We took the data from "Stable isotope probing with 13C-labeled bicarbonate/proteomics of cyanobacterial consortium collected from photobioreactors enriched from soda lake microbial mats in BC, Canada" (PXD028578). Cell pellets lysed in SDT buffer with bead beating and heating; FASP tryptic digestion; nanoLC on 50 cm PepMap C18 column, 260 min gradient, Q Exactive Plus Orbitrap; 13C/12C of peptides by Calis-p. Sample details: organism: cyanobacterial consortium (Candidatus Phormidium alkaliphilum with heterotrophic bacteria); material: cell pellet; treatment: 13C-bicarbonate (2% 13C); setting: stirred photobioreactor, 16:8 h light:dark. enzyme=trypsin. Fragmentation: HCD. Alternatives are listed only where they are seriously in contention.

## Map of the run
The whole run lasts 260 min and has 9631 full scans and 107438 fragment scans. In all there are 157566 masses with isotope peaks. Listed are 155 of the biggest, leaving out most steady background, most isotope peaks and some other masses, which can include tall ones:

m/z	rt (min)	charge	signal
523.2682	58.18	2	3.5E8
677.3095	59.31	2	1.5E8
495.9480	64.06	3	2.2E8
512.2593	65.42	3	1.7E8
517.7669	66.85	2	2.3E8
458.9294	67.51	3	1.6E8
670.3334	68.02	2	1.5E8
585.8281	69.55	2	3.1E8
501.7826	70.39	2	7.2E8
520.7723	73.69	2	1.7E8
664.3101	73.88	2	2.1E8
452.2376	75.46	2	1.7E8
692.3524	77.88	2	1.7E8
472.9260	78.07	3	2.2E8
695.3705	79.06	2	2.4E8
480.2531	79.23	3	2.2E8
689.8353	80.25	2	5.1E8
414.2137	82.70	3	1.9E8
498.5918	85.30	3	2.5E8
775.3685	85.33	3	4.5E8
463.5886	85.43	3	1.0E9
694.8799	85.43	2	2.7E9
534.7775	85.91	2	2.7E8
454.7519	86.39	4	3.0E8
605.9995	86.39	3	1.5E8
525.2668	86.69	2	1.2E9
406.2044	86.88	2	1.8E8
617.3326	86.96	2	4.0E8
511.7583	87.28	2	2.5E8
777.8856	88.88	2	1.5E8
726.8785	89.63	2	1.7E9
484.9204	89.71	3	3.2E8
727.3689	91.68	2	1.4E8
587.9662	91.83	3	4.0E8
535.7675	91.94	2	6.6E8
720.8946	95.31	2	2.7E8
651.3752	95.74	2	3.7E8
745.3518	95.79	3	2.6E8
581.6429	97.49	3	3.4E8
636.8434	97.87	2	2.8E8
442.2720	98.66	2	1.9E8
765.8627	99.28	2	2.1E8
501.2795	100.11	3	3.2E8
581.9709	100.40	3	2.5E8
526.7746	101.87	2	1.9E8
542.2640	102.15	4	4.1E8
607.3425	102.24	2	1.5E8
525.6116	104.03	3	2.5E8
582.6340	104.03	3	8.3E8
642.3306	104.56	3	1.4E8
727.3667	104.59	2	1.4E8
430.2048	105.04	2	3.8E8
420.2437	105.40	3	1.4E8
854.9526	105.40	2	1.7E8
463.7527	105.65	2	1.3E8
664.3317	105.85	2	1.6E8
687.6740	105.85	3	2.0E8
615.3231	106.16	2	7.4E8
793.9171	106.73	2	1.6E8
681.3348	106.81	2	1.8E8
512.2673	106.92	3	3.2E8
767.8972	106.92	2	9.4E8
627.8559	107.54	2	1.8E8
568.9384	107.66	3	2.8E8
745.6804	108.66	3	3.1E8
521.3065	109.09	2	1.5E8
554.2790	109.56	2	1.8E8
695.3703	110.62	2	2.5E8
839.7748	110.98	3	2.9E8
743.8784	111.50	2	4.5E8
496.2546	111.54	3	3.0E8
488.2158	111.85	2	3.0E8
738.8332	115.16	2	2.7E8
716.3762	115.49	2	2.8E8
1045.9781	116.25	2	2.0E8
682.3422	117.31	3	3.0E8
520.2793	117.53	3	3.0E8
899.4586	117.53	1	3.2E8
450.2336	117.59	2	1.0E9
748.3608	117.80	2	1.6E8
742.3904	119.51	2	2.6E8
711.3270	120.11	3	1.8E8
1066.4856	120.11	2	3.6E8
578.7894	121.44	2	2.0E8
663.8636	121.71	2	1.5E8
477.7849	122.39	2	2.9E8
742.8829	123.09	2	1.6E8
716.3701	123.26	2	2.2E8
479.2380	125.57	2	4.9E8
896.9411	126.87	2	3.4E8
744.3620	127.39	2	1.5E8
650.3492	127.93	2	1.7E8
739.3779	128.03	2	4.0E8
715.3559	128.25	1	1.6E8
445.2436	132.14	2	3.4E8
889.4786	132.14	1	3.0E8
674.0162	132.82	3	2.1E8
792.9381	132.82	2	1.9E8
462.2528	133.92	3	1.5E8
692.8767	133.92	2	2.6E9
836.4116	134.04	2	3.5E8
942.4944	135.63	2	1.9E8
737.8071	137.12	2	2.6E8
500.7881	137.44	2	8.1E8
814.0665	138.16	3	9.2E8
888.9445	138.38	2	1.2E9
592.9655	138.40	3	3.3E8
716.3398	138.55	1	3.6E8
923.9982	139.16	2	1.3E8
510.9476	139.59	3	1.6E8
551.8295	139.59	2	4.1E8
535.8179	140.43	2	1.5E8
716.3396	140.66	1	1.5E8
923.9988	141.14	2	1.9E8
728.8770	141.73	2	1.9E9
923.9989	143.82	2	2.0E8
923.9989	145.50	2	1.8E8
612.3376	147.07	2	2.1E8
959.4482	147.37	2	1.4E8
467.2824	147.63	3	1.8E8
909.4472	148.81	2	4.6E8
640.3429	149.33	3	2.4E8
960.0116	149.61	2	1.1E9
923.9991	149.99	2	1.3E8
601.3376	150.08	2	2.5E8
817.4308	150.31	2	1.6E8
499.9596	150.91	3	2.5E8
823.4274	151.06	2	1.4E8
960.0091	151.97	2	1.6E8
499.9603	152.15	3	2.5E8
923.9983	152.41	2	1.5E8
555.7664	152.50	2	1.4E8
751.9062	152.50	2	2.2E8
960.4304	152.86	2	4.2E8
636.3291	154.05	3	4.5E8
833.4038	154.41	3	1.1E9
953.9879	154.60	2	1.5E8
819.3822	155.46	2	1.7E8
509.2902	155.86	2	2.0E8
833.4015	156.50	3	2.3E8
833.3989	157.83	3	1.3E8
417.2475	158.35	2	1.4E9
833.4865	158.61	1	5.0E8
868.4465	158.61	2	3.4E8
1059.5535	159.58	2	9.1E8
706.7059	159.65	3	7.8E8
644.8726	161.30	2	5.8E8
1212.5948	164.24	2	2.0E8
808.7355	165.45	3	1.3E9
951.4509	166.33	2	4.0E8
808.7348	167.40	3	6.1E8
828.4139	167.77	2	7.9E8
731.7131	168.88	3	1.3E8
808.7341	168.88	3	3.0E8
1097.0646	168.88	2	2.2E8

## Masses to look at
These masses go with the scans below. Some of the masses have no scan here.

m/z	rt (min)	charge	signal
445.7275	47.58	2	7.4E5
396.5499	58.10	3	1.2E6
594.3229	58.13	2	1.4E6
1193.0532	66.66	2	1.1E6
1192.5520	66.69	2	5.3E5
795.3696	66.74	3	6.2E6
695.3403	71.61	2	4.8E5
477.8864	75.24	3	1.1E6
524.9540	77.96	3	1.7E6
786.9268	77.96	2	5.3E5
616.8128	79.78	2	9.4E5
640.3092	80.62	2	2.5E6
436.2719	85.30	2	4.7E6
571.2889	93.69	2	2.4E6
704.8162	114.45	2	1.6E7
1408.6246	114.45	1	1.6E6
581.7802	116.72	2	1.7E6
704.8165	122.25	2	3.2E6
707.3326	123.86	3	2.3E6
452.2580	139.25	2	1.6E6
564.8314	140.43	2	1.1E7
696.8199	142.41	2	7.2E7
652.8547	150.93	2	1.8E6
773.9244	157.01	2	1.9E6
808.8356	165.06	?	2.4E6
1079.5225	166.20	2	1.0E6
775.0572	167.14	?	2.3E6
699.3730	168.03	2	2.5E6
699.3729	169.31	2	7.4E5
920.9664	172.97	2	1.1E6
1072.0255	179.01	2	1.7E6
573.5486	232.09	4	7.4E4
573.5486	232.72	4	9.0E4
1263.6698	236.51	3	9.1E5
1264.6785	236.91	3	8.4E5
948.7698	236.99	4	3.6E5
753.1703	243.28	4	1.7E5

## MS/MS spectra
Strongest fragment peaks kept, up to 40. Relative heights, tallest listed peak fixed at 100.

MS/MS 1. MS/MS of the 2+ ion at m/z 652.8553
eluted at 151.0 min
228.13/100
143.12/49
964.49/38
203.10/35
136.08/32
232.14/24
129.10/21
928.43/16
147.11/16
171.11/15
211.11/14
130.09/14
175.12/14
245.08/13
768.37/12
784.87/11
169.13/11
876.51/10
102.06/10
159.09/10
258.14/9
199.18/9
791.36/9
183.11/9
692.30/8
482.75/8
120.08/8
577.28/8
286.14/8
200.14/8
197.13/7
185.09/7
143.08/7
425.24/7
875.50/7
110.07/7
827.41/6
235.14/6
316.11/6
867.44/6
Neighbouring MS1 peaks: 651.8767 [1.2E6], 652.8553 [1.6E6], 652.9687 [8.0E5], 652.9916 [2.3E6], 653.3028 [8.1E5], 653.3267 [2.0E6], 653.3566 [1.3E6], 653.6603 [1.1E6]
Peptide candidates:
* LNIPVANTFMGK (90%)
What each peak is: imm. F = 120.08 | y1-H2O = 129.10 | y1-NH3 = 130.09 | y1 = 147.11 | a2 = 200.14 | b2-NH3 = 211.11 | b2 = 228.13 | y9++ = 482.75 | y7 = 768.37 | y8 = 867.44 | y9 = 964.49
Likely interfering peptide: AVDEAGADWIHVDVMDGR (3+, m/z 652.64): b2 = 171.11 | y1 = 175.12 | y2 = 232.14 | b3 = 286.14 | y5 = 577.28 | y6 = 692.30 | y8 = 928.43

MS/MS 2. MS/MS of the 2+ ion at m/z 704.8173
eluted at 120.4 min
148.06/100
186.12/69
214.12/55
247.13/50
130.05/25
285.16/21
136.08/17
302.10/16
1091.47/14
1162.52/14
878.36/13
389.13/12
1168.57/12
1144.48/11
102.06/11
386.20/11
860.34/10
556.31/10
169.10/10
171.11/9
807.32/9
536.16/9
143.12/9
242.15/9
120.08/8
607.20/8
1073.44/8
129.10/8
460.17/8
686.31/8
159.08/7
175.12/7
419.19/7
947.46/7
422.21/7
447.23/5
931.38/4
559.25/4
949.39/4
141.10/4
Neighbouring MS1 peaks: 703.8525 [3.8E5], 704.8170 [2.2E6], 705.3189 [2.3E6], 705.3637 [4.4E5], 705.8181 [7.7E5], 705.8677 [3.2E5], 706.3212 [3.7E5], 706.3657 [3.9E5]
Peptide candidates:
* NVATGLM(ox)SADDAVE (99%)
What each peak is: imm. E = 102.06 | y1-H2O = 130.05 | int. VA-CO = 143.12 | y1 = 148.06 | int. TG = 159.08 | int. VA = 171.11 | a2 = 186.12 | b2 = 214.12 | y2 = 247.13 | b3 = 285.16 | int. ADD = 302.10 | b4 = 386.20 | int. SADD = 389.13 | int. TGLM(ox) = 419.19 | b6 = 556.31 | b7-NH3 = 686.31 | b11 = 1091.47

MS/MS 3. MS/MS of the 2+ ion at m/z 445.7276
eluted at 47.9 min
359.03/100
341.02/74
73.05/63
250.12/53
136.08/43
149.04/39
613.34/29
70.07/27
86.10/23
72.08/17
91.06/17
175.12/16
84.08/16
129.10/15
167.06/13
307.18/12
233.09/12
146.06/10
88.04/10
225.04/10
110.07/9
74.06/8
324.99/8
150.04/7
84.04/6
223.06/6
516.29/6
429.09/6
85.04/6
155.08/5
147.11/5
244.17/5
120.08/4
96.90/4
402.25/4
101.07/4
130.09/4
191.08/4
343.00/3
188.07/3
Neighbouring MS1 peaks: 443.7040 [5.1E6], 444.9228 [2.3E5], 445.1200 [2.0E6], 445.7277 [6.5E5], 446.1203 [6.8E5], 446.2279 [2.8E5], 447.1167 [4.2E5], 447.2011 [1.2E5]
Peptide candidates:
* NYPNNLR (95%)
What each peak is: imm. P = 70.07 | imm. L/I = 86.10 | imm. Y = 136.08 | y1 = 175.12 | a2 = 250.12 | y5++ = 307.18 | y3 = 402.25 | y4 = 516.29 | y5 = 613.34

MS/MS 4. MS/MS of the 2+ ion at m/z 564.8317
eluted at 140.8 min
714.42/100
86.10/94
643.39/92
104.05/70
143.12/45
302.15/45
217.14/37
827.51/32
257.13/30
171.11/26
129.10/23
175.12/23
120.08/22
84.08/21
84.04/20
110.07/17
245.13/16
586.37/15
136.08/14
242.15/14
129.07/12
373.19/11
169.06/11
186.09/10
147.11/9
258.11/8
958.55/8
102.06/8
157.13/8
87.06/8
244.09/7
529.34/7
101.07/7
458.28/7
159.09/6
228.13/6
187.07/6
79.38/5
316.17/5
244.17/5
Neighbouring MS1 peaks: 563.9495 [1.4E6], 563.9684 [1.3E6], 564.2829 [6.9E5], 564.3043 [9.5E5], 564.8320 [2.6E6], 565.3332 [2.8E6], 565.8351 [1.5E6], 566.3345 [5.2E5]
Peptide candidates:
* GIMLAGGGALLR (99%)
What each peak is: imm. L/I = 86.10 | int. AG-CO = 101.07 | imm. M = 104.05 | int. AG = 129.07 | a2 = 143.12 | b2 = 171.11 | y1 = 175.12 | int. AGG = 186.09 | int. IM-CO = 217.14 | int. LAG = 242.15 | int. IM = 245.13 | b3 = 302.15 | int. MLA = 316.17 | int. MLAG = 373.19 | y5 = 529.34 | y6 = 586.37 | y7 = 643.39 | y8 = 714.42 | y9 = 827.51 | y10 = 958.55

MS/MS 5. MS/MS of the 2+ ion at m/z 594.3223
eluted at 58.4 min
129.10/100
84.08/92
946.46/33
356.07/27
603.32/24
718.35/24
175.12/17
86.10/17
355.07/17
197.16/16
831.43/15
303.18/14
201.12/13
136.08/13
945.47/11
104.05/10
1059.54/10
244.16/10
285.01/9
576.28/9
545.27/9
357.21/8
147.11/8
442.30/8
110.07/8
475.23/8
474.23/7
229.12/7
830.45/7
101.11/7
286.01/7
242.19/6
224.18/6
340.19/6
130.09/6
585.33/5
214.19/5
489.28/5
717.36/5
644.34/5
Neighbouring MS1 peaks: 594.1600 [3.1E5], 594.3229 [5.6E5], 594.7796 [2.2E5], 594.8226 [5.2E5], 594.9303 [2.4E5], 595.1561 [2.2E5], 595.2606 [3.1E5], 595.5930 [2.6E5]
Peptide candidates:
* KIDLNNSDIR (99%)
What each peak is: imm. K-NH3 = 84.08 | imm. L/I = 86.10 | a1 = 101.11 | y1 = 175.12 | a2 = 214.19 | b2-H2O = 224.18 | b2 = 242.19 | b3-NH3 = 340.19 | b3 = 357.21 | y6 = 718.35 | y7 = 831.43 | y8 = 946.46 | y9 = 1059.54

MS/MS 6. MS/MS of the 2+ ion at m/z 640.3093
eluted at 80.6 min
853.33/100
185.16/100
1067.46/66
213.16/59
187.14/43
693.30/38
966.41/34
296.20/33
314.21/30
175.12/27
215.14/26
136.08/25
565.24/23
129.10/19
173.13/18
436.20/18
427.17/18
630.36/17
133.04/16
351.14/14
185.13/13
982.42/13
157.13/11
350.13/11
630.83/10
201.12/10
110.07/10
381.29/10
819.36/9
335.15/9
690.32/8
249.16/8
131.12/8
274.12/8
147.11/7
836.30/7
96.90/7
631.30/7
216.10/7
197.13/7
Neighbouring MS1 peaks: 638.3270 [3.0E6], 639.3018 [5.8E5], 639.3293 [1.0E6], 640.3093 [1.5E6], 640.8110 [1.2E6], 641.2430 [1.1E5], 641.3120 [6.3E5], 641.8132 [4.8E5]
Peptide candidates:
* VLTLC(cam)QETC(cam)R (99%)
What each peak is: imm. C(cam) = 133.04 | y1 = 175.12 | a2 = 185.16 | int. LT-CO = 187.14 | int. LT-H2O = 197.13 | b2 = 213.16 | int. LT = 215.14 | int. LC(cam) = 274.12 | b3-H2O = 296.20 | b3 = 314.21 | y2 = 335.15 | y6++ = 427.17 | y3 = 436.20 | y4 = 565.24 | p-H2O++ = 631.30 | y5 = 693.30 | y6-NH3 = 836.30 | y6 = 853.33 | y7 = 966.41 | y8 = 1067.46

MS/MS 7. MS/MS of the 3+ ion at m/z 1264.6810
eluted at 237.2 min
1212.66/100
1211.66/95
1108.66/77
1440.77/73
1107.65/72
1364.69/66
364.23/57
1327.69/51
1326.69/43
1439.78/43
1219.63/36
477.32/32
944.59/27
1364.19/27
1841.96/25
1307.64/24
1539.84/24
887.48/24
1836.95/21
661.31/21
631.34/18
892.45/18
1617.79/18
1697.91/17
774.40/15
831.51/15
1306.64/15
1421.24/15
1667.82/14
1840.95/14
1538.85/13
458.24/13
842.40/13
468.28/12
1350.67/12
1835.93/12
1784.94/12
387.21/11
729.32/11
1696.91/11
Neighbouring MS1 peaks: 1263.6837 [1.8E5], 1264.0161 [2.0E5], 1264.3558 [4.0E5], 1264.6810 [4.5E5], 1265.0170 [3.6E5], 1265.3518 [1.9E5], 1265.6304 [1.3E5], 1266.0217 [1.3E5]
Peptide candidates:
* LHLIPSGILYPQTEC(cam)IIGSGTVIDPQVLIEELDR with an M+3 precursor (80%)
* LHLIPSGILYPQ(deam)TEC(cam)IIGSGTVIDPQVLIEELDR with an M+2 precursor (10%)
A deamidated peptide is hard to tell from a heavier isotope of the unmodified one.
What each peak is, assuming the first: b3 = 364.23 | int. C(cam)II = 387.21 | int. PSGIL = 468.28 | b4 = 477.32 | int. PSGILY = 631.34 | y5 = 661.31 | int. PQTEC(cam)I = 729.32 | y6 = 774.40 | b8 = 831.51 | y7 = 887.48 | b9 = 944.59 | b10 = 1107.65 | b10 13C = 1108.66 | y10 = 1211.66 | y10 13C = 1212.66 | y11 = 1326.69 | y11 13C = 1327.69 | y12 = 1439.78 | y12 13C = 1440.77 | y13 = 1538.85 | y15 = 1696.91 | y15 13C = 1697.91 | y17 = 1840.95 | y17 13C = 1841.96

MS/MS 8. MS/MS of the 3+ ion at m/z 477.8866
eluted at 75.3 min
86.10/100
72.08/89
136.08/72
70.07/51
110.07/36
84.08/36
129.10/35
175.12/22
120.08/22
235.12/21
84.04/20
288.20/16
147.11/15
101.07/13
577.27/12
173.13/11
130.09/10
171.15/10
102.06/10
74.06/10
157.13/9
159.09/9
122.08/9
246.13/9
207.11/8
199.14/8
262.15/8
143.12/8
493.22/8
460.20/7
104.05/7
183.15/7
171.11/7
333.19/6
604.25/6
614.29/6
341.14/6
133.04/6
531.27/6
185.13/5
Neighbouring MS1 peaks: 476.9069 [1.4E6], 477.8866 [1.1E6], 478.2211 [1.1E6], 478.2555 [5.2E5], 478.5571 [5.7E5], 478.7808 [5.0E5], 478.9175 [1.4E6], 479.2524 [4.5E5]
Peptide candidates:
* HPGDAVAYQC(cam)WK (75%)
* another sequence or form (25%)
What each peak is: imm. P = 70.07 | imm. V = 72.08 | y1++ = 74.06 | imm. Q-NH3 = 84.04 | imm. K-NH3 = 84.08 | imm. Q = 101.07 | imm. H = 110.07 | y1-H2O = 129.10 | y1-NH3 = 130.09 | imm. C(cam) = 133.04 | imm. Y = 136.08 | int. AV-CO = 143.12 | y1 = 147.11 | imm. W = 159.09 | int. AV = 171.11 | b2 = 235.12 | y2 = 333.19 | int. PGDA = 341.14 | b5-H2O = 460.20 | y3 = 493.22 | b6 = 577.27 | y4-NH3 = 604.25

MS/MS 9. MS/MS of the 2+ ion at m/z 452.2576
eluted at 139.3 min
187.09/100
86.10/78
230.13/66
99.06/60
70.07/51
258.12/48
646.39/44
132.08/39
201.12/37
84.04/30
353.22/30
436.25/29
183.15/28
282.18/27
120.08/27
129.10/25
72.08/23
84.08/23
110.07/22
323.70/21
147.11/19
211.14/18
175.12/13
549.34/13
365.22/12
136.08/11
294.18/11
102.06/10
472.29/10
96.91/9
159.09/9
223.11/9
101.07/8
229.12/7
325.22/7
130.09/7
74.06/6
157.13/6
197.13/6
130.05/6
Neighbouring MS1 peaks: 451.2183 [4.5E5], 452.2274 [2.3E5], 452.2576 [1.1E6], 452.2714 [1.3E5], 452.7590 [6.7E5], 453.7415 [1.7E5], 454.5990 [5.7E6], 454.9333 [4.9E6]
Peptide candidates:
* AWPLAAFK (99%)
What each peak is: imm. P = 70.07 | imm. K-NH3 = 84.08 | imm. L/I = 86.10 | imm. F = 120.08 | y1-H2O = 129.10 | y1-NH3 = 130.09 | y1 = 147.11 | imm. W = 159.09 | int. PL-CO = 183.15 | int. PL = 211.14 | a2 = 230.13 | b2 = 258.12 | int. PLA = 282.18 | y2 = 294.18 | y6++ = 323.70 | int. PLAA = 353.22 | y3 = 365.22 | y4 = 436.25 | y5 = 549.34 | y6 = 646.39

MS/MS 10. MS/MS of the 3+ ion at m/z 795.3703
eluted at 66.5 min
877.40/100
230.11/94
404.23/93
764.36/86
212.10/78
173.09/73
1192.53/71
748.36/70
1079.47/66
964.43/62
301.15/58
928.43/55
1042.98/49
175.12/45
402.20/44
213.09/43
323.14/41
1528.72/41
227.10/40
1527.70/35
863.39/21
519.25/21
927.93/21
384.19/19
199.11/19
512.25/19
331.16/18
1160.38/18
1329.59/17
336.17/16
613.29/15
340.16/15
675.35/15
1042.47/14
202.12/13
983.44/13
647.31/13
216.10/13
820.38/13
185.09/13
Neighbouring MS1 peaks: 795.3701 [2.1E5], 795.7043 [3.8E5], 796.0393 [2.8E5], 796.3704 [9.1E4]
Peptide candidates:
* TAQTQTPEPTHLDTDTQDTQR (99%)
What each peak is: b2 = 173.09 | y1 = 175.12 | int. TP = 199.11 | int. QT-CO = 202.12 | int. QT-H2O = 212.10 | int. PE = 227.10 | int. QT = 230.11 | b3 = 301.15 | int. TQT = 331.16 | int. PTH = 336.17 | b4-H2O = 384.19 | b4 = 402.20 | y3 = 404.23 | b5-H2O = 512.25 | y4 = 519.25 | b6-H2O = 613.29 | y5 = 647.31 | int. PEPTHL = 675.35 | y6 = 748.36 | y13++ = 764.36 | y14-NH3++ = 820.38 | y7 = 863.39 | y15++ = 877.40 | y16++ = 927.93 | y8 = 964.43 | y17-NH3++ = 983.44 | y18++ = 1042.47 | y9 = 1079.47 | y10 = 1192.53 | y11 = 1329.59 | y13 = 1527.70

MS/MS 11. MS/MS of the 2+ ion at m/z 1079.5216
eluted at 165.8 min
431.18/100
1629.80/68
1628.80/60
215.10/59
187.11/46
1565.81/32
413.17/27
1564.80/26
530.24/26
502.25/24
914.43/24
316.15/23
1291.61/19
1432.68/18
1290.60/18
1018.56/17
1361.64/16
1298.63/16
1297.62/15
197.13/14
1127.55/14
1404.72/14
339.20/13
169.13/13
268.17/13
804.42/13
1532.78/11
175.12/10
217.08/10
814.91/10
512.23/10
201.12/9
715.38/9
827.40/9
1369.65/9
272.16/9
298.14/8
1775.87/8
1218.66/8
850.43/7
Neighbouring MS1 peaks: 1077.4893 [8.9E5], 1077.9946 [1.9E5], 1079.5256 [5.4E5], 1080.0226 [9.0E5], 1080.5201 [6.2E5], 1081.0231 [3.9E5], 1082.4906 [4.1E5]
Peptide candidates:
* DVTDVPVAAYNVSGEYAM(ox)IK (99%)
What each peak is: int. VP-CO = 169.13 | a2 = 187.11 | int. VP = 197.13 | int. VT = 201.12 | b2 = 215.10 | int. TD = 217.08 | int. PVA = 268.17 | b3-H2O = 298.14 | b3 = 316.15 | int. PVAA = 339.20 | b4-H2O = 413.17 | b4 = 431.18 | a5 = 502.25 | b5-H2O = 512.23 | b5 = 530.24 | y15++ = 814.91 | y7 = 827.40 | b9-H2O = 850.43 | y8 = 914.43 | y10 = 1127.55 | y11 = 1290.60 | y11 13C = 1291.61 | y12 = 1361.64 | y13 = 1432.68 | y15-CH4SO = 1564.80 | y15-CH4SO 13C = 1565.81 | y15 = 1628.80 | y15 13C = 1629.80

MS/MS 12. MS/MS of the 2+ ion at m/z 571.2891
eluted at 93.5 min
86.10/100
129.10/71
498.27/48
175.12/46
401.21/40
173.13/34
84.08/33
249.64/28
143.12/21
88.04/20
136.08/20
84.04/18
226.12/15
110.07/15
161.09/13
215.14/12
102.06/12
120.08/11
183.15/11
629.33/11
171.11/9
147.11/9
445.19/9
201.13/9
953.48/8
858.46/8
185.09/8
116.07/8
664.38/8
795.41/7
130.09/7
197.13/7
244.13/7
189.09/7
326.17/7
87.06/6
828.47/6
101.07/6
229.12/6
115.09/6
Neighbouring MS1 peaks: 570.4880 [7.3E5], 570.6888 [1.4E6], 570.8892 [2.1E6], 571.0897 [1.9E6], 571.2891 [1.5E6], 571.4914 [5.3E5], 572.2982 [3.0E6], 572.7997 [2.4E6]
Peptide candidates:
* TSSAMNLVYR (90%)
What each peak is: imm. L/I = 86.10 | imm. N = 87.06 | imm. Y = 136.08 | a2 = 161.09 | y1 = 175.12 | b2 = 189.09 | y5 = 664.38 | y6 = 795.41 | y8 = 953.48

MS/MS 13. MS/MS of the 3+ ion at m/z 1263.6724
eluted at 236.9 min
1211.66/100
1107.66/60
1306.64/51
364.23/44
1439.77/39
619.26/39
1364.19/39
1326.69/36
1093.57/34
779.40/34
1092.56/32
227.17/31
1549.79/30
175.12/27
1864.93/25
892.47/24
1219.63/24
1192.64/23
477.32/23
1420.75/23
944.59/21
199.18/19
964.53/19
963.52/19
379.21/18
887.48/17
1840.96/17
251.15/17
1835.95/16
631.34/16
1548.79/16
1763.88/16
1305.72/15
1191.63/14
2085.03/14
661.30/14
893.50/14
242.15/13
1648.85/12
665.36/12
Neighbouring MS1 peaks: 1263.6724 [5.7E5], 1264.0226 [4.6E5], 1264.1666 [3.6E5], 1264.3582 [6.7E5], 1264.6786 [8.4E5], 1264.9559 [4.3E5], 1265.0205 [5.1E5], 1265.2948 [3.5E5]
Peptide candidates:
* LHLIPSGILYPQTEC(cam)IIGSGTVIDPQVLIEELDR (90%)
What each peak is: y1 = 175.12 | int. LI-CO = 199.18 | int. LI = 227.17 | b2 = 251.15 | b3 = 364.23 | b4 = 477.32 | int. PSGILY = 631.34 | y7 = 887.48 | y16++ = 892.47 | b9 = 944.59 | b10 = 1107.66 | y10 = 1211.66 | y11 = 1326.69 | y12 = 1439.77 | b16 = 1835.95 | y17 = 1840.96

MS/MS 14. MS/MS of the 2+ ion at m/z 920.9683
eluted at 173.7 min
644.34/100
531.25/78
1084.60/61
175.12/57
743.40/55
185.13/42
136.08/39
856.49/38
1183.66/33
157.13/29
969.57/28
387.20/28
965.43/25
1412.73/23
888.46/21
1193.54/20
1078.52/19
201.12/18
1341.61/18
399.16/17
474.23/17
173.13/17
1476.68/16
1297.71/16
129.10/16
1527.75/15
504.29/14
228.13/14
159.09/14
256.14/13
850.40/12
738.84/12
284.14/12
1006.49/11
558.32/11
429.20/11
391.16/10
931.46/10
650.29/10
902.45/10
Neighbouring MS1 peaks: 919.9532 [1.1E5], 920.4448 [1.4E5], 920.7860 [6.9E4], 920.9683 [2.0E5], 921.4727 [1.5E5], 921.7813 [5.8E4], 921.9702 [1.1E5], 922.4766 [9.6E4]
Peptide candidates:
* LAEDN(deam)NVDLLVLGSPDR (98%)
What each peak is: a2 = 157.13 | y1 = 175.12 | b2 = 185.13 | y3 = 387.20 | b4 = 429.20 | y4 = 474.23 | y5 = 531.25 | y6 = 644.34 | y7 = 743.40 | y8 = 856.49 | y9 = 969.57 | y10 = 1084.60 | y11 = 1183.66 | y12 = 1297.71 | y13 = 1412.73 | y14 = 1527.75

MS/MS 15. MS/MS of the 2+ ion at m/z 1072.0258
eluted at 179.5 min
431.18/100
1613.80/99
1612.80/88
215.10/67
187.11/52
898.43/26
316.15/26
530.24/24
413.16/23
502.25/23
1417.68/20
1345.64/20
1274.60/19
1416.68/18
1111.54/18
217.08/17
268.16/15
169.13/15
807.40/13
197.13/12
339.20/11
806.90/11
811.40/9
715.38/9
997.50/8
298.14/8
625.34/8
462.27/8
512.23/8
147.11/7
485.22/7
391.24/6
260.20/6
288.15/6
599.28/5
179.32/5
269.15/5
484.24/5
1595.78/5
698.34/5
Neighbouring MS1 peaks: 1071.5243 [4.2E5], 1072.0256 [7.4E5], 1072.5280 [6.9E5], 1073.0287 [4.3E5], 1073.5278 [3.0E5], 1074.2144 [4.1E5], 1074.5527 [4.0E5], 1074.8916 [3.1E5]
Peptide candidates:
* DVTDVPVAAYNVSGEYAMIK with an M+1 precursor (99%)
What each peak is: y1 = 147.11 | int. VP-CO = 169.13 | a2 = 187.11 | int. VP = 197.13 | b2 = 215.10 | int. TD = 217.08 | y2 = 260.20 | int. PVA = 268.16 | a3 = 288.15 | b3-H2O = 298.14 | b3 = 316.15 | int. PVAA = 339.20 | y3 = 391.24 | b4-H2O = 413.16 | b4 = 431.18 | y4 = 462.27 | a5 = 502.25 | b5-H2O = 512.23 | b5 = 530.24 | y5 = 625.34 | y15++ = 806.90 | y15++ 13C = 807.40 | y7 = 811.40 | y8 = 898.43 | y9 = 997.50 | y10 = 1111.54 | y11 = 1274.60 | y12 = 1345.64 | y13 = 1416.68 | y13 13C = 1417.68 | y15-NH3 = 1595.78 | y15 = 1612.80 | y15 13C = 1613.80

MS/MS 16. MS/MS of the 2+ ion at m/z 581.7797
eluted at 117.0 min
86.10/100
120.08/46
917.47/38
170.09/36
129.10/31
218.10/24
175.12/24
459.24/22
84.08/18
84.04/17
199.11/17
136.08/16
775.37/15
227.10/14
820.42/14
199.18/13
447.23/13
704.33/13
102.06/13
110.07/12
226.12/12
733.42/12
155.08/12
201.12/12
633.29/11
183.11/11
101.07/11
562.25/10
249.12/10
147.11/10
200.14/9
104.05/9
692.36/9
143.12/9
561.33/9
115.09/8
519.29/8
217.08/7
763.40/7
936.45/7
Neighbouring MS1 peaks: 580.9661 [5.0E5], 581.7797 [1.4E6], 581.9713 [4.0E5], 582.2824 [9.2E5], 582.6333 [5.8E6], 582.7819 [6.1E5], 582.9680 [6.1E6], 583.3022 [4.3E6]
Peptide candidates:
* NMPGAMIAMAR (99%)
What each peak is: imm. L/I = 86.10 | imm. M = 104.05 | y1 = 175.12 | a2 = 218.10 | int. PGA = 226.12 | y9++ = 459.24 | y6 = 692.36 | y7 = 763.40 | y8 = 820.42 | y9 = 917.47
Likely interfering peptide: MKTPLTEAVAAADSQGR (3+, m/z 582.63): y4 = 447.23 | y6 = 633.29 | y7 = 704.33 | y8 = 775.37

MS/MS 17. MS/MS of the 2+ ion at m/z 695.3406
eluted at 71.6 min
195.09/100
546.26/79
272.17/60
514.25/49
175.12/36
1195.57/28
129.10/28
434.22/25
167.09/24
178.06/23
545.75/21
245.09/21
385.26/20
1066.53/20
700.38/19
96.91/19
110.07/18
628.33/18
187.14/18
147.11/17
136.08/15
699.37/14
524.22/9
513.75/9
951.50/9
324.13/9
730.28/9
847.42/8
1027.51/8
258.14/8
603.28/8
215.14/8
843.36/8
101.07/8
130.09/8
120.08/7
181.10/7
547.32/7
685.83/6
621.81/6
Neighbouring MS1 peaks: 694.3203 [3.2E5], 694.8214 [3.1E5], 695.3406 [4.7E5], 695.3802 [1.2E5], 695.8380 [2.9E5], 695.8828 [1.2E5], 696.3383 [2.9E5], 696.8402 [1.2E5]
Peptide candidates:
* GHEDYQILGTEK (90%)
What each peak is: imm. Q = 101.07 | imm. H = 110.07 | y1-H2O = 129.10 | y1-NH3 = 130.09 | imm. Y = 136.08 | y1 = 147.11 | a2 = 167.09 | b2 = 195.09 | y2-H2O = 258.14 | b3 = 324.13 | y4 = 434.22 | y5 = 547.32 | b6 = 730.28 | b7 = 843.36 | y8 = 951.50 | y9 = 1066.53 | y10 = 1195.57

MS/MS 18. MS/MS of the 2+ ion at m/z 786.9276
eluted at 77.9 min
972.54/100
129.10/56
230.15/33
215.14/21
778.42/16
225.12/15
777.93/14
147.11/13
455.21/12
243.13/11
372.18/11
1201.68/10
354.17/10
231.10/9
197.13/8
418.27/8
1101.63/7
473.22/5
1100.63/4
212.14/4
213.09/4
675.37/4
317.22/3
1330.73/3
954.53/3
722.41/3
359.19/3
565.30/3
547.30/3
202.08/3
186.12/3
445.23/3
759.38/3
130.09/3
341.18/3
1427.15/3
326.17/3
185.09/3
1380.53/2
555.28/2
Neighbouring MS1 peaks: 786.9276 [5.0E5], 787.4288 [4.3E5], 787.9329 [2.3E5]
Peptide candidates:
* ELETKPSIQETGIK (99%)
What each peak is: y1-H2O = 129.10 | y1-NH3 = 130.09 | y1 = 147.11 | int. PS = 185.09 | int. TK-H2O = 212.14 | int. ET-H2O = 213.09 | a2 = 215.14 | b2-H2O = 225.12 | int. TK = 230.15 | int. ET = 231.10 | b2 = 243.13 | y3 = 317.22 | int. ETK-H2O = 341.18 | b3-H2O = 354.17 | int. ETK = 359.19 | b3 = 372.18 | y4 = 418.27 | a4 = 445.23 | b4-H2O = 455.21 | b4 = 473.22 | y5 = 547.30 | int. PSIQE = 555.28 | y6 = 675.37 | y13++ = 722.41 | p-H2O++ = 777.93 | p-NH3++ = 778.42 | y9-H2O = 954.53 | y9 = 972.54 | y10 = 1100.63 | y11 = 1201.68 | y12 = 1330.73

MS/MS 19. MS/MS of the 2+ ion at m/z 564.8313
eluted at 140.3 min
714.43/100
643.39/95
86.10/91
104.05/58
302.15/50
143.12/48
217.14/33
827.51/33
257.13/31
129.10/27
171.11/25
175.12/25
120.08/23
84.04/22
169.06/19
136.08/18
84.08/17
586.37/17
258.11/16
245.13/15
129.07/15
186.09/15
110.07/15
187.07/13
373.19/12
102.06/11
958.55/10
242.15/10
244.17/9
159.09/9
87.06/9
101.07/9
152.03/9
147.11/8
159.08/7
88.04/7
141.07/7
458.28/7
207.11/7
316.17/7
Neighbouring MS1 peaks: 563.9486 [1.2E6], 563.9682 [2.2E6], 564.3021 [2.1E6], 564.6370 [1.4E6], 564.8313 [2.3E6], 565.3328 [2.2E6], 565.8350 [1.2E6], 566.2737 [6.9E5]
The same precursor as scan 4. Shared peaks include scan 4's b2, b3, y1, y6, y7, y8, y9 and y10.
Peptide candidates:
* GIMLAGGGALLR (99%)
What each peak is: imm. L/I = 86.10 | int. AG-CO = 101.07 | imm. M = 104.05 | int. AG = 129.07 | a2 = 143.12 | b2 = 171.11 | y1 = 175.12 | int. AGG = 186.09 | int. IM-CO = 217.14 | int. LAG = 242.15 | int. IM = 245.13 | b3 = 302.15 | int. MLA = 316.17 | int. MLAG = 373.19 | y6 = 586.37 | y7 = 643.39 | y8 = 714.43 | y9 = 827.51 | y10 = 958.55

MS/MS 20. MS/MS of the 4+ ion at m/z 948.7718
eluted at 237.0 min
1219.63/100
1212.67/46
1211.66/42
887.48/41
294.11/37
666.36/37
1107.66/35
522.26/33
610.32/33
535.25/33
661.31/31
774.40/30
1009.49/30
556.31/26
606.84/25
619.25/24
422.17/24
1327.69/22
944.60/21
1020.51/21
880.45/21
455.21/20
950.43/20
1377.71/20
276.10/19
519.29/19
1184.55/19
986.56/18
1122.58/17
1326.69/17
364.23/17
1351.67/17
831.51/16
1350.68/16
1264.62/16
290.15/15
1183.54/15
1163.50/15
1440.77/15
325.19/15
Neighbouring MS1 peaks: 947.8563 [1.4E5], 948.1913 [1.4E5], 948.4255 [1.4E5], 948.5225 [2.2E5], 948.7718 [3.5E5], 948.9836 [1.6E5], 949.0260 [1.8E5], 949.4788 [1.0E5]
Peptide candidates:
* LHLIPSGILYPQTEC(cam)IIGSGTVIDPQVLIEELDR with an M+3 precursor (85%)
* another sequence or form (15%)
What each peak is: y2 = 290.15 | int. PQV = 325.19 | b3 = 364.23 | y5 = 661.31 | y6 = 774.40 | b8 = 831.51 | y7 = 887.48 | b9 = 944.60 | y8 = 986.56 | b10 = 1107.66 | y10 = 1211.66 | y10 13C = 1212.67 | y11 = 1326.69 | y11 13C = 1327.69

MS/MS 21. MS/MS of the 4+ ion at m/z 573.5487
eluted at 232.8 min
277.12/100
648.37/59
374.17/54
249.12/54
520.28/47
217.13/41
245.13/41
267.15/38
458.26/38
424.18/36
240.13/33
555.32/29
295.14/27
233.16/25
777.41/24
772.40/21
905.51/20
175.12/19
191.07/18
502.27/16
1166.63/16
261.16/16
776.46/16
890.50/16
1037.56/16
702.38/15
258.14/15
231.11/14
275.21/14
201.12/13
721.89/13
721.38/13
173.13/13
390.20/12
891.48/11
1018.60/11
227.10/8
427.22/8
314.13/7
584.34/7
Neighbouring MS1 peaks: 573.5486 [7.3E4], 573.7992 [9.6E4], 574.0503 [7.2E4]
Peptide candidates:
* ISEPFEFFEFIEKPFEKK (90%)
What each peak is: a2 = 173.13 | b2 = 201.12 | y2 = 275.21 | b4 = 427.22 | y5 = 648.37 | y11++ = 721.38 | y11++ 13C = 721.89 | y6 = 776.46 | y7 = 905.51 | y8 = 1018.60

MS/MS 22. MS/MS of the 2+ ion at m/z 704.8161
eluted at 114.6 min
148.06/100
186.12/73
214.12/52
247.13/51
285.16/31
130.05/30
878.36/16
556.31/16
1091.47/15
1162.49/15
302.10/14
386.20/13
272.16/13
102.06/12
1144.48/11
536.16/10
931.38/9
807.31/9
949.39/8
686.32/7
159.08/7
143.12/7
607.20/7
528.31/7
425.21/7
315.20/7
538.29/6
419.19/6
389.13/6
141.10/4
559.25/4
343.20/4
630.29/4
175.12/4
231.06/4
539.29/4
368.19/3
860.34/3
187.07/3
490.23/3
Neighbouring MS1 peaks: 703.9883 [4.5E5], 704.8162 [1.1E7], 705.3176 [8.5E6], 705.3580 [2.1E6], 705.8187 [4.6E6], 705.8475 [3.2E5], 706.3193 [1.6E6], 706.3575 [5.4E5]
Same precursor as scan 2, but 6 min earlier. Recurring here: scan 2's b2, b3, b4, b6, b11, y1 and y2.
Peptide candidates:
* NVATGLM(ox)SADDAVE (99%)
What each peak is: imm. E = 102.06 | y1-H2O = 130.05 | y1 = 148.06 | int. TG = 159.08 | a2 = 186.12 | int. AD = 187.07 | b2 = 214.12 | int. DD = 231.06 | y2 = 247.13 | int. VAT = 272.16 | b3 = 285.16 | int. ADD = 302.10 | int. ATGL = 343.20 | b4-H2O = 368.19 | b4 = 386.20 | int. SADD = 389.13 | int. TGLM(ox) = 419.19 | b5-H2O = 425.21 | a6 = 528.31 | b6-H2O = 538.29 | b6-NH3 = 539.29 | b6 = 556.31 | b7-NH3 = 686.32 | b11 = 1091.47 | b12-H2O = 1144.48

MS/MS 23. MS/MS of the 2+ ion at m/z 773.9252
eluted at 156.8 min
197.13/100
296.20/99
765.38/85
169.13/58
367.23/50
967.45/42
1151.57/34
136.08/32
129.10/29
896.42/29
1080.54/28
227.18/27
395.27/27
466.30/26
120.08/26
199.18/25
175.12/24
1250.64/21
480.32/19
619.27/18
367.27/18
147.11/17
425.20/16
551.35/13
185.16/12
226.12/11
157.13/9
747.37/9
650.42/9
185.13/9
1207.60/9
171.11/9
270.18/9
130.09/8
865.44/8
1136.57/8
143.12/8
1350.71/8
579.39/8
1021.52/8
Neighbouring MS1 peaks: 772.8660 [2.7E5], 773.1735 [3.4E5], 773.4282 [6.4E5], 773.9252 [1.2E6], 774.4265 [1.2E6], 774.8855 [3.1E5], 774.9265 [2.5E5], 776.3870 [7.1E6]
Peptide candidates:
* LIIADGVNQEFSLK (90%)
What each peak is: imm. F = 120.08 | y1-H2O = 129.10 | y1-NH3 = 130.09 | y1 = 147.11 | a2 = 199.18 | b2 = 227.18 | y7 = 865.44 | y9 = 1021.52 | y10 = 1136.57 | y11 = 1207.60

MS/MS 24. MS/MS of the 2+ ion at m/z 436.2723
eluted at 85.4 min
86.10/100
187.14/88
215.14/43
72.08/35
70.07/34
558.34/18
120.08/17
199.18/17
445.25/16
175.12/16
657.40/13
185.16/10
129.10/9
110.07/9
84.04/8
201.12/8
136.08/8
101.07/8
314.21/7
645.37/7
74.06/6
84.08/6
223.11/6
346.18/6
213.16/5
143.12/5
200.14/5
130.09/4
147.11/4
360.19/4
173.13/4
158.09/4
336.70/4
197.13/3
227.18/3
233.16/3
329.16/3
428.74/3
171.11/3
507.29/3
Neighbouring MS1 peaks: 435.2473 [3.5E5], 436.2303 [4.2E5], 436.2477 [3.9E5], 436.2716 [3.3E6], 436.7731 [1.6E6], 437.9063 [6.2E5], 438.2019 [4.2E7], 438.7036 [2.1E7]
Peptide candidates:
* LLSALQAR (85%)
* another sequence or form (15%)
What each peak is: imm. Q-NH3 = 84.04 | imm. L/I = 86.10 | imm. Q = 101.07 | y1-NH3 = 158.09 | y1 = 175.12 | a2 = 199.18 | b2 = 227.18 | b3 = 314.21 | y5 = 558.34 | y6 = 645.37

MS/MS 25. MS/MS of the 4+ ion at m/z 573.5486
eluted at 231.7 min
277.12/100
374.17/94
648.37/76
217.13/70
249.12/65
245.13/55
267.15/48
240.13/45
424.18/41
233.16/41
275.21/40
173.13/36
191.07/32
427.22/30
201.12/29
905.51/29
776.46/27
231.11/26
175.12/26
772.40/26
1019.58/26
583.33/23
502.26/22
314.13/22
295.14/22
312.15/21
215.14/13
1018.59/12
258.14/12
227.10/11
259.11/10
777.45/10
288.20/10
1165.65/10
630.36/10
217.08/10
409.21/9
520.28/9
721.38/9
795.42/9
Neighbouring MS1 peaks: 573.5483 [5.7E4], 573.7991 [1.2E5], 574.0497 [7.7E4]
Same precursor as scan 21. Recurring here: that scan's b2, b4, y2, y5, y6, y7, y8 and y11++.
Peptide candidates:
* ISEPFEFFEFIEKPFEKK (99%)
What each peak is: a2 = 173.13 | b2 = 201.12 | y2 = 275.21 | b3-H2O = 312.15 | int. SEP = 314.13 | int. EPF = 374.17 | b4-H2O = 409.21 | int. FEF = 424.18 | b4 = 427.22 | int. EKPF = 502.26 | y9++ = 583.33 | y5-H2O = 630.36 | y5 = 648.37 | y11++ = 721.38 | y6 = 776.46 | y7 = 905.51 | y8 = 1018.59 | y9 = 1165.65

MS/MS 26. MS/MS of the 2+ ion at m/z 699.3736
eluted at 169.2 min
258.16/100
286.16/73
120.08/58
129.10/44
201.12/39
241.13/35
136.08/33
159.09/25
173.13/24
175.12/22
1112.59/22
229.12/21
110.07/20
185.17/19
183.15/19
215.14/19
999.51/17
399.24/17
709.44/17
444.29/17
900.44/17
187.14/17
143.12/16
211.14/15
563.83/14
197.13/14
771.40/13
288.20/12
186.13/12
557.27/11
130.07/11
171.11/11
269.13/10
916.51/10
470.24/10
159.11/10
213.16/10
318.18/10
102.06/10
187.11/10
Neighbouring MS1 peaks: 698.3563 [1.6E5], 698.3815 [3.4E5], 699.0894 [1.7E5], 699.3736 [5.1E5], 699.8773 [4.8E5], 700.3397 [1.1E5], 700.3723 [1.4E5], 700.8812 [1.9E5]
Peptide candidates:
* WVIVETLSHASGV (99%)
What each peak is: imm. E = 102.06 | imm. H = 110.07 | imm. W = 159.09 | a2 = 258.16 | b2 = 286.16 | b3 = 399.24 | y5 = 470.24 | y6 = 557.27 | y8 = 771.40 | y9 = 900.44 | y10 = 999.51 | y11 = 1112.59

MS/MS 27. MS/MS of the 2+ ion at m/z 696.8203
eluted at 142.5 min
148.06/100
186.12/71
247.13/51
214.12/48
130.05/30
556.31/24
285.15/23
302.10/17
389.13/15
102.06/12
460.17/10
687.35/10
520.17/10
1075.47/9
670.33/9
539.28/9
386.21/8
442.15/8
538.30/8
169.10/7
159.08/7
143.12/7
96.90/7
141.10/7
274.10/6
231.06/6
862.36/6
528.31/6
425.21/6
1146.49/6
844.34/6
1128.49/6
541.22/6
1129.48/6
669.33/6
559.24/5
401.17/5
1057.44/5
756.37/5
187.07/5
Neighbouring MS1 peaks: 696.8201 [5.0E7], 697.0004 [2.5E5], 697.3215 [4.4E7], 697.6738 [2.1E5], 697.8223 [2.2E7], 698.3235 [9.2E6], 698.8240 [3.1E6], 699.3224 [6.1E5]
Relative to scan 22, the neutral mass is about 15.99 Da lighter. Recurring here: that scan's b2, b3, b4, b6, y1 and y2. Shifted by that mass: scan 22's b11 to 1075.47.
Peptide candidates:
* NVATGLMSADDAVE (99%)
What each peak is: imm. E = 102.06 | y1-H2O = 130.05 | y1 = 148.06 | int. TG = 159.08 | a2 = 186.12 | int. AD = 187.07 | b2 = 214.12 | int. DD = 231.06 | y2 = 247.13 | int. SAD = 274.10 | b3 = 285.15 | int. ADD = 302.10 | b4 = 386.21 | int. SADD = 389.13 | int. DDAV = 401.17 | b5-H2O = 425.21 | a6 = 528.31 | b6-H2O = 538.30 | b6-NH3 = 539.28 | b6 = 556.31 | b7-H2O = 669.33 | b7-NH3 = 670.33 | b7 = 687.35 | b8-H2O = 756.37 | b11 = 1075.47 | b12-H2O = 1128.49 | b12-NH3 = 1129.48

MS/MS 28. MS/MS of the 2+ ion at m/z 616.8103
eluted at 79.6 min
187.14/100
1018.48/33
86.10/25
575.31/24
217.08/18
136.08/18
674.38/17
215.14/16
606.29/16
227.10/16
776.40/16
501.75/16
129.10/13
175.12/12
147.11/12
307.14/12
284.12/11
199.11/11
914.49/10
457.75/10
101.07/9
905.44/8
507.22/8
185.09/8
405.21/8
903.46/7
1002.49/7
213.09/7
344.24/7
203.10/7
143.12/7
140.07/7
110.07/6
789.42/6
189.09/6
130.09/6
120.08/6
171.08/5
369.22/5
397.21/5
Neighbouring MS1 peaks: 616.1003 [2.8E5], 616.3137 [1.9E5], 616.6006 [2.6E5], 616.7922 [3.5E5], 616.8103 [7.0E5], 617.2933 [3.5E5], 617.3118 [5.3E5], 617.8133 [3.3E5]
Peptide candidates:
* TIDNDVGITER (95%)
What each peak is: imm. L/I = 86.10 | y1 = 175.12 | a2 = 187.14 | b2 = 215.14 | y3 = 405.21 | y5 = 575.31 | y6 = 674.38 | y8 = 903.46 | y9 = 1018.48

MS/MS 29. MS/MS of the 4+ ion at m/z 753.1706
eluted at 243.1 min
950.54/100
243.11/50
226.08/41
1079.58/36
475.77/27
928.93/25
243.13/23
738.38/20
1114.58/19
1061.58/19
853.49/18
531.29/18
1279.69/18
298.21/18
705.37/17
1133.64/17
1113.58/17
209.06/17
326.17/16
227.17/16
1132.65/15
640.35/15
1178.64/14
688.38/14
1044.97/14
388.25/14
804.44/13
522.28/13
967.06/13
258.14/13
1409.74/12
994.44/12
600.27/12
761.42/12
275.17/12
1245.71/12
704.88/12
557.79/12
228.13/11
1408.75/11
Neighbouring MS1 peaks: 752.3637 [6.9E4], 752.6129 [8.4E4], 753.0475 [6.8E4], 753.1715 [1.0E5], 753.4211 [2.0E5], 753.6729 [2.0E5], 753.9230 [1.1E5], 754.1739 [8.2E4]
Peptide candidates:
* NQNLEVEHIILALLETVEPSHQILQK with an M+1 precursor (80%)
* NQN(deam)LEVEHIILALLETVEPSHQILQK (10%)
A deamidated peptide is hard to tell from a heavier isotope of the unmodified one.
What each peak is, assuming the first: b2-NH3 = 226.08 | int. II = 227.17 | int. NL = 228.13 | b2 = 243.11 | int. LE = 243.13 | y2-NH3 = 258.14 | y2 = 275.17 | int. ILA = 298.21 | int. VEP = 326.17 | y3 = 388.25 | y8++ = 475.77 | y9-H2O++ = 531.29 | y11++ = 640.35 | y12++ = 704.88 | y12++ 13C = 705.37 | y13++ = 761.42 | y7 = 853.49 | y8 = 950.54 | y9-H2O = 1061.58 | y9 = 1079.58 | b20-NH3++ = 1113.58 | y10 = 1178.64 | y11 = 1279.69 | y12 = 1408.75 | y12 13C = 1409.74

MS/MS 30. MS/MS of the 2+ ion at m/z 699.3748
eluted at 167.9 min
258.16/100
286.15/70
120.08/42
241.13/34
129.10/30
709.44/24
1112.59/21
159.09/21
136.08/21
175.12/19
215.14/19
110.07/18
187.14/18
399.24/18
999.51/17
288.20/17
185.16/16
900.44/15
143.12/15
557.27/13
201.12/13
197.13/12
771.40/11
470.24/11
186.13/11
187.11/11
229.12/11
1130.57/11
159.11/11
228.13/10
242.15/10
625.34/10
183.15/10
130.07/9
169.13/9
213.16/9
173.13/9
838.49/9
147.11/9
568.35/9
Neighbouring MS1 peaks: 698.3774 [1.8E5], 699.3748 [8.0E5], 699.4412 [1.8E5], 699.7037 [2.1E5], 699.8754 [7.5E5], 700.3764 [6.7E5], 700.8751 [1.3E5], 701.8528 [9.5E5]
Same precursor as scan 26. Recurring here: scan 26's b2, b3, y5, y6, y8, y9, y10 and y11.
Peptide candidates:
* WVIVETLSHASGV (99%)
What each peak is: imm. H = 110.07 | imm. W = 159.09 | int. LS-CO = 173.13 | int. VI-CO = 185.16 | int. TL-CO = 187.14 | int. TL-H2O = 197.13 | int. LS = 201.12 | int. VI = 213.16 | int. TL = 215.14 | int. VE = 229.12 | a2 = 258.16 | b2 = 286.15 | b3 = 399.24 | y5 = 470.24 | y6 = 557.27 | y8 = 771.40 | y9 = 900.44 | y10 = 999.51 | y11 = 1112.59

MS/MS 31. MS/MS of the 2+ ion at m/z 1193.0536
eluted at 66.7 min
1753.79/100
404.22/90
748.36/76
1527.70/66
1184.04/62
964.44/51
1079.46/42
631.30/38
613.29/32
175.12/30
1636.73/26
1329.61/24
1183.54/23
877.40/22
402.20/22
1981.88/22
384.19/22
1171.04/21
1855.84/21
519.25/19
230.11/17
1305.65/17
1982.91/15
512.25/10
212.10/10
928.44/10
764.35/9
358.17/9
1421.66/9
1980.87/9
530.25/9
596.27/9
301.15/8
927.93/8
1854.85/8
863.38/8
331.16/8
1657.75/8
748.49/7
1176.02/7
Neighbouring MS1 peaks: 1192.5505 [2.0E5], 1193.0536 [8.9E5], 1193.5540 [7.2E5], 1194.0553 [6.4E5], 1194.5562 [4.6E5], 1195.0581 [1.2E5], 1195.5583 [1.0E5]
Peptide candidates:
* TAQTQTPEPTHLDTDTQDTQR with an M+1 precursor (98%)
What each peak is: y1 = 175.12 | int. QT-H2O = 212.10 | int. QT = 230.11 | b3 = 301.15 | int. TQT = 331.16 | int. QTQ = 358.17 | b4-H2O = 384.19 | b4 = 402.20 | y3 = 404.22 | b5-H2O = 512.25 | y4 = 519.25 | b5 = 530.25 | b6-H2O = 613.29 | b6 = 631.30 | y6 = 748.36 | y13++ = 764.35 | y7 = 863.38 | y15++ = 877.40 | y16++ = 927.93 | y8 = 964.44 | y9 = 1079.46 | p-H2O++ = 1183.54 | p-NH3++ = 1184.04 | b12 = 1305.65 | y11 = 1329.61 | y13 = 1527.70 | b15 = 1636.73 | y15 = 1753.79 | y16 = 1854.85 | y16 13C = 1855.84 | b18 = 1980.87 | b18 13C = 1981.88 | y17 = 1982.91

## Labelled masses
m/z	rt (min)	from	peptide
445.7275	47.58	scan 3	NYPNNLR
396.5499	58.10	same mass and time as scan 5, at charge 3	KIDLNNSDIR
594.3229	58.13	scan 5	KIDLNNSDIR
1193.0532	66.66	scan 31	TAQTQTPEPTHLDTDTQDTQR with an M+1 precursor
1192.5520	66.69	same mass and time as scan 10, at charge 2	TAQTQTPEPTHLDTDTQDTQR
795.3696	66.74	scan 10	TAQTQTPEPTHLDTDTQDTQR
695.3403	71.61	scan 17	GHEDYQILGTEK
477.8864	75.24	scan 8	HPGDAVAYQC(cam)WK (uncertain)
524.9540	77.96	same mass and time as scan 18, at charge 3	ELETKPSIQETGIK
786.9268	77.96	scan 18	ELETKPSIQETGIK
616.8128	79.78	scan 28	TIDNDVGITER
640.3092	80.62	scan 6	VLTLC(cam)QETC(cam)R
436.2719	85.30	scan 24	LLSALQAR
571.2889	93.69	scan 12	TSSAMNLVYR
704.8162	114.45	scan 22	NVATGLM(ox)SADDAVE
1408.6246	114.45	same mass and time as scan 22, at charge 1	NVATGLM(ox)SADDAVE
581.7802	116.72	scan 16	NMPGAMIAMAR
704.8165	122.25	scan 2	NVATGLM(ox)SADDAVE
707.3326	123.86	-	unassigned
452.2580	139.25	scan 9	AWPLAAFK
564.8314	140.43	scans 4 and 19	GIMLAGGGALLR
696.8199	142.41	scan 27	NVATGLMSADDAVE
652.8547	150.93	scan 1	LNIPVANTFMGK
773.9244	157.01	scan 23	LIIADGVNQEFSLK
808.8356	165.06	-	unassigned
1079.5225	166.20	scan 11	DVTDVPVAAYNVSGEYAM(ox)IK
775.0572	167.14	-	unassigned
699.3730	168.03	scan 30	WVIVETLSHASGV
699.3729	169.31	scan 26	WVIVETLSHASGV
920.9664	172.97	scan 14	LAEDN(deam)NVDLLVLGSPDR
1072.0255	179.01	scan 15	DVTDVPVAAYNVSGEYAMIK with an M+1 precursor
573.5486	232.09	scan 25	ISEPFEFFEFIEKPFEKK
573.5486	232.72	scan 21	ISEPFEFFEFIEKPFEKK
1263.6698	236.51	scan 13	LHLIPSGILYPQTEC(cam)IIGSGTVIDPQVLIEELDR
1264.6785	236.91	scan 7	LHLIPSGILYPQTEC(cam)IIGSGTVIDPQVLIEELDR with an M+3 precursor (uncertain)
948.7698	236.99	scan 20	LHLIPSGILYPQTEC(cam)IIGSGTVIDPQVLIEELDR with an M+3 precursor
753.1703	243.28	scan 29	NQNLEVEHIILALLETVEPSHQILQK with an M+1 precursor (uncertain)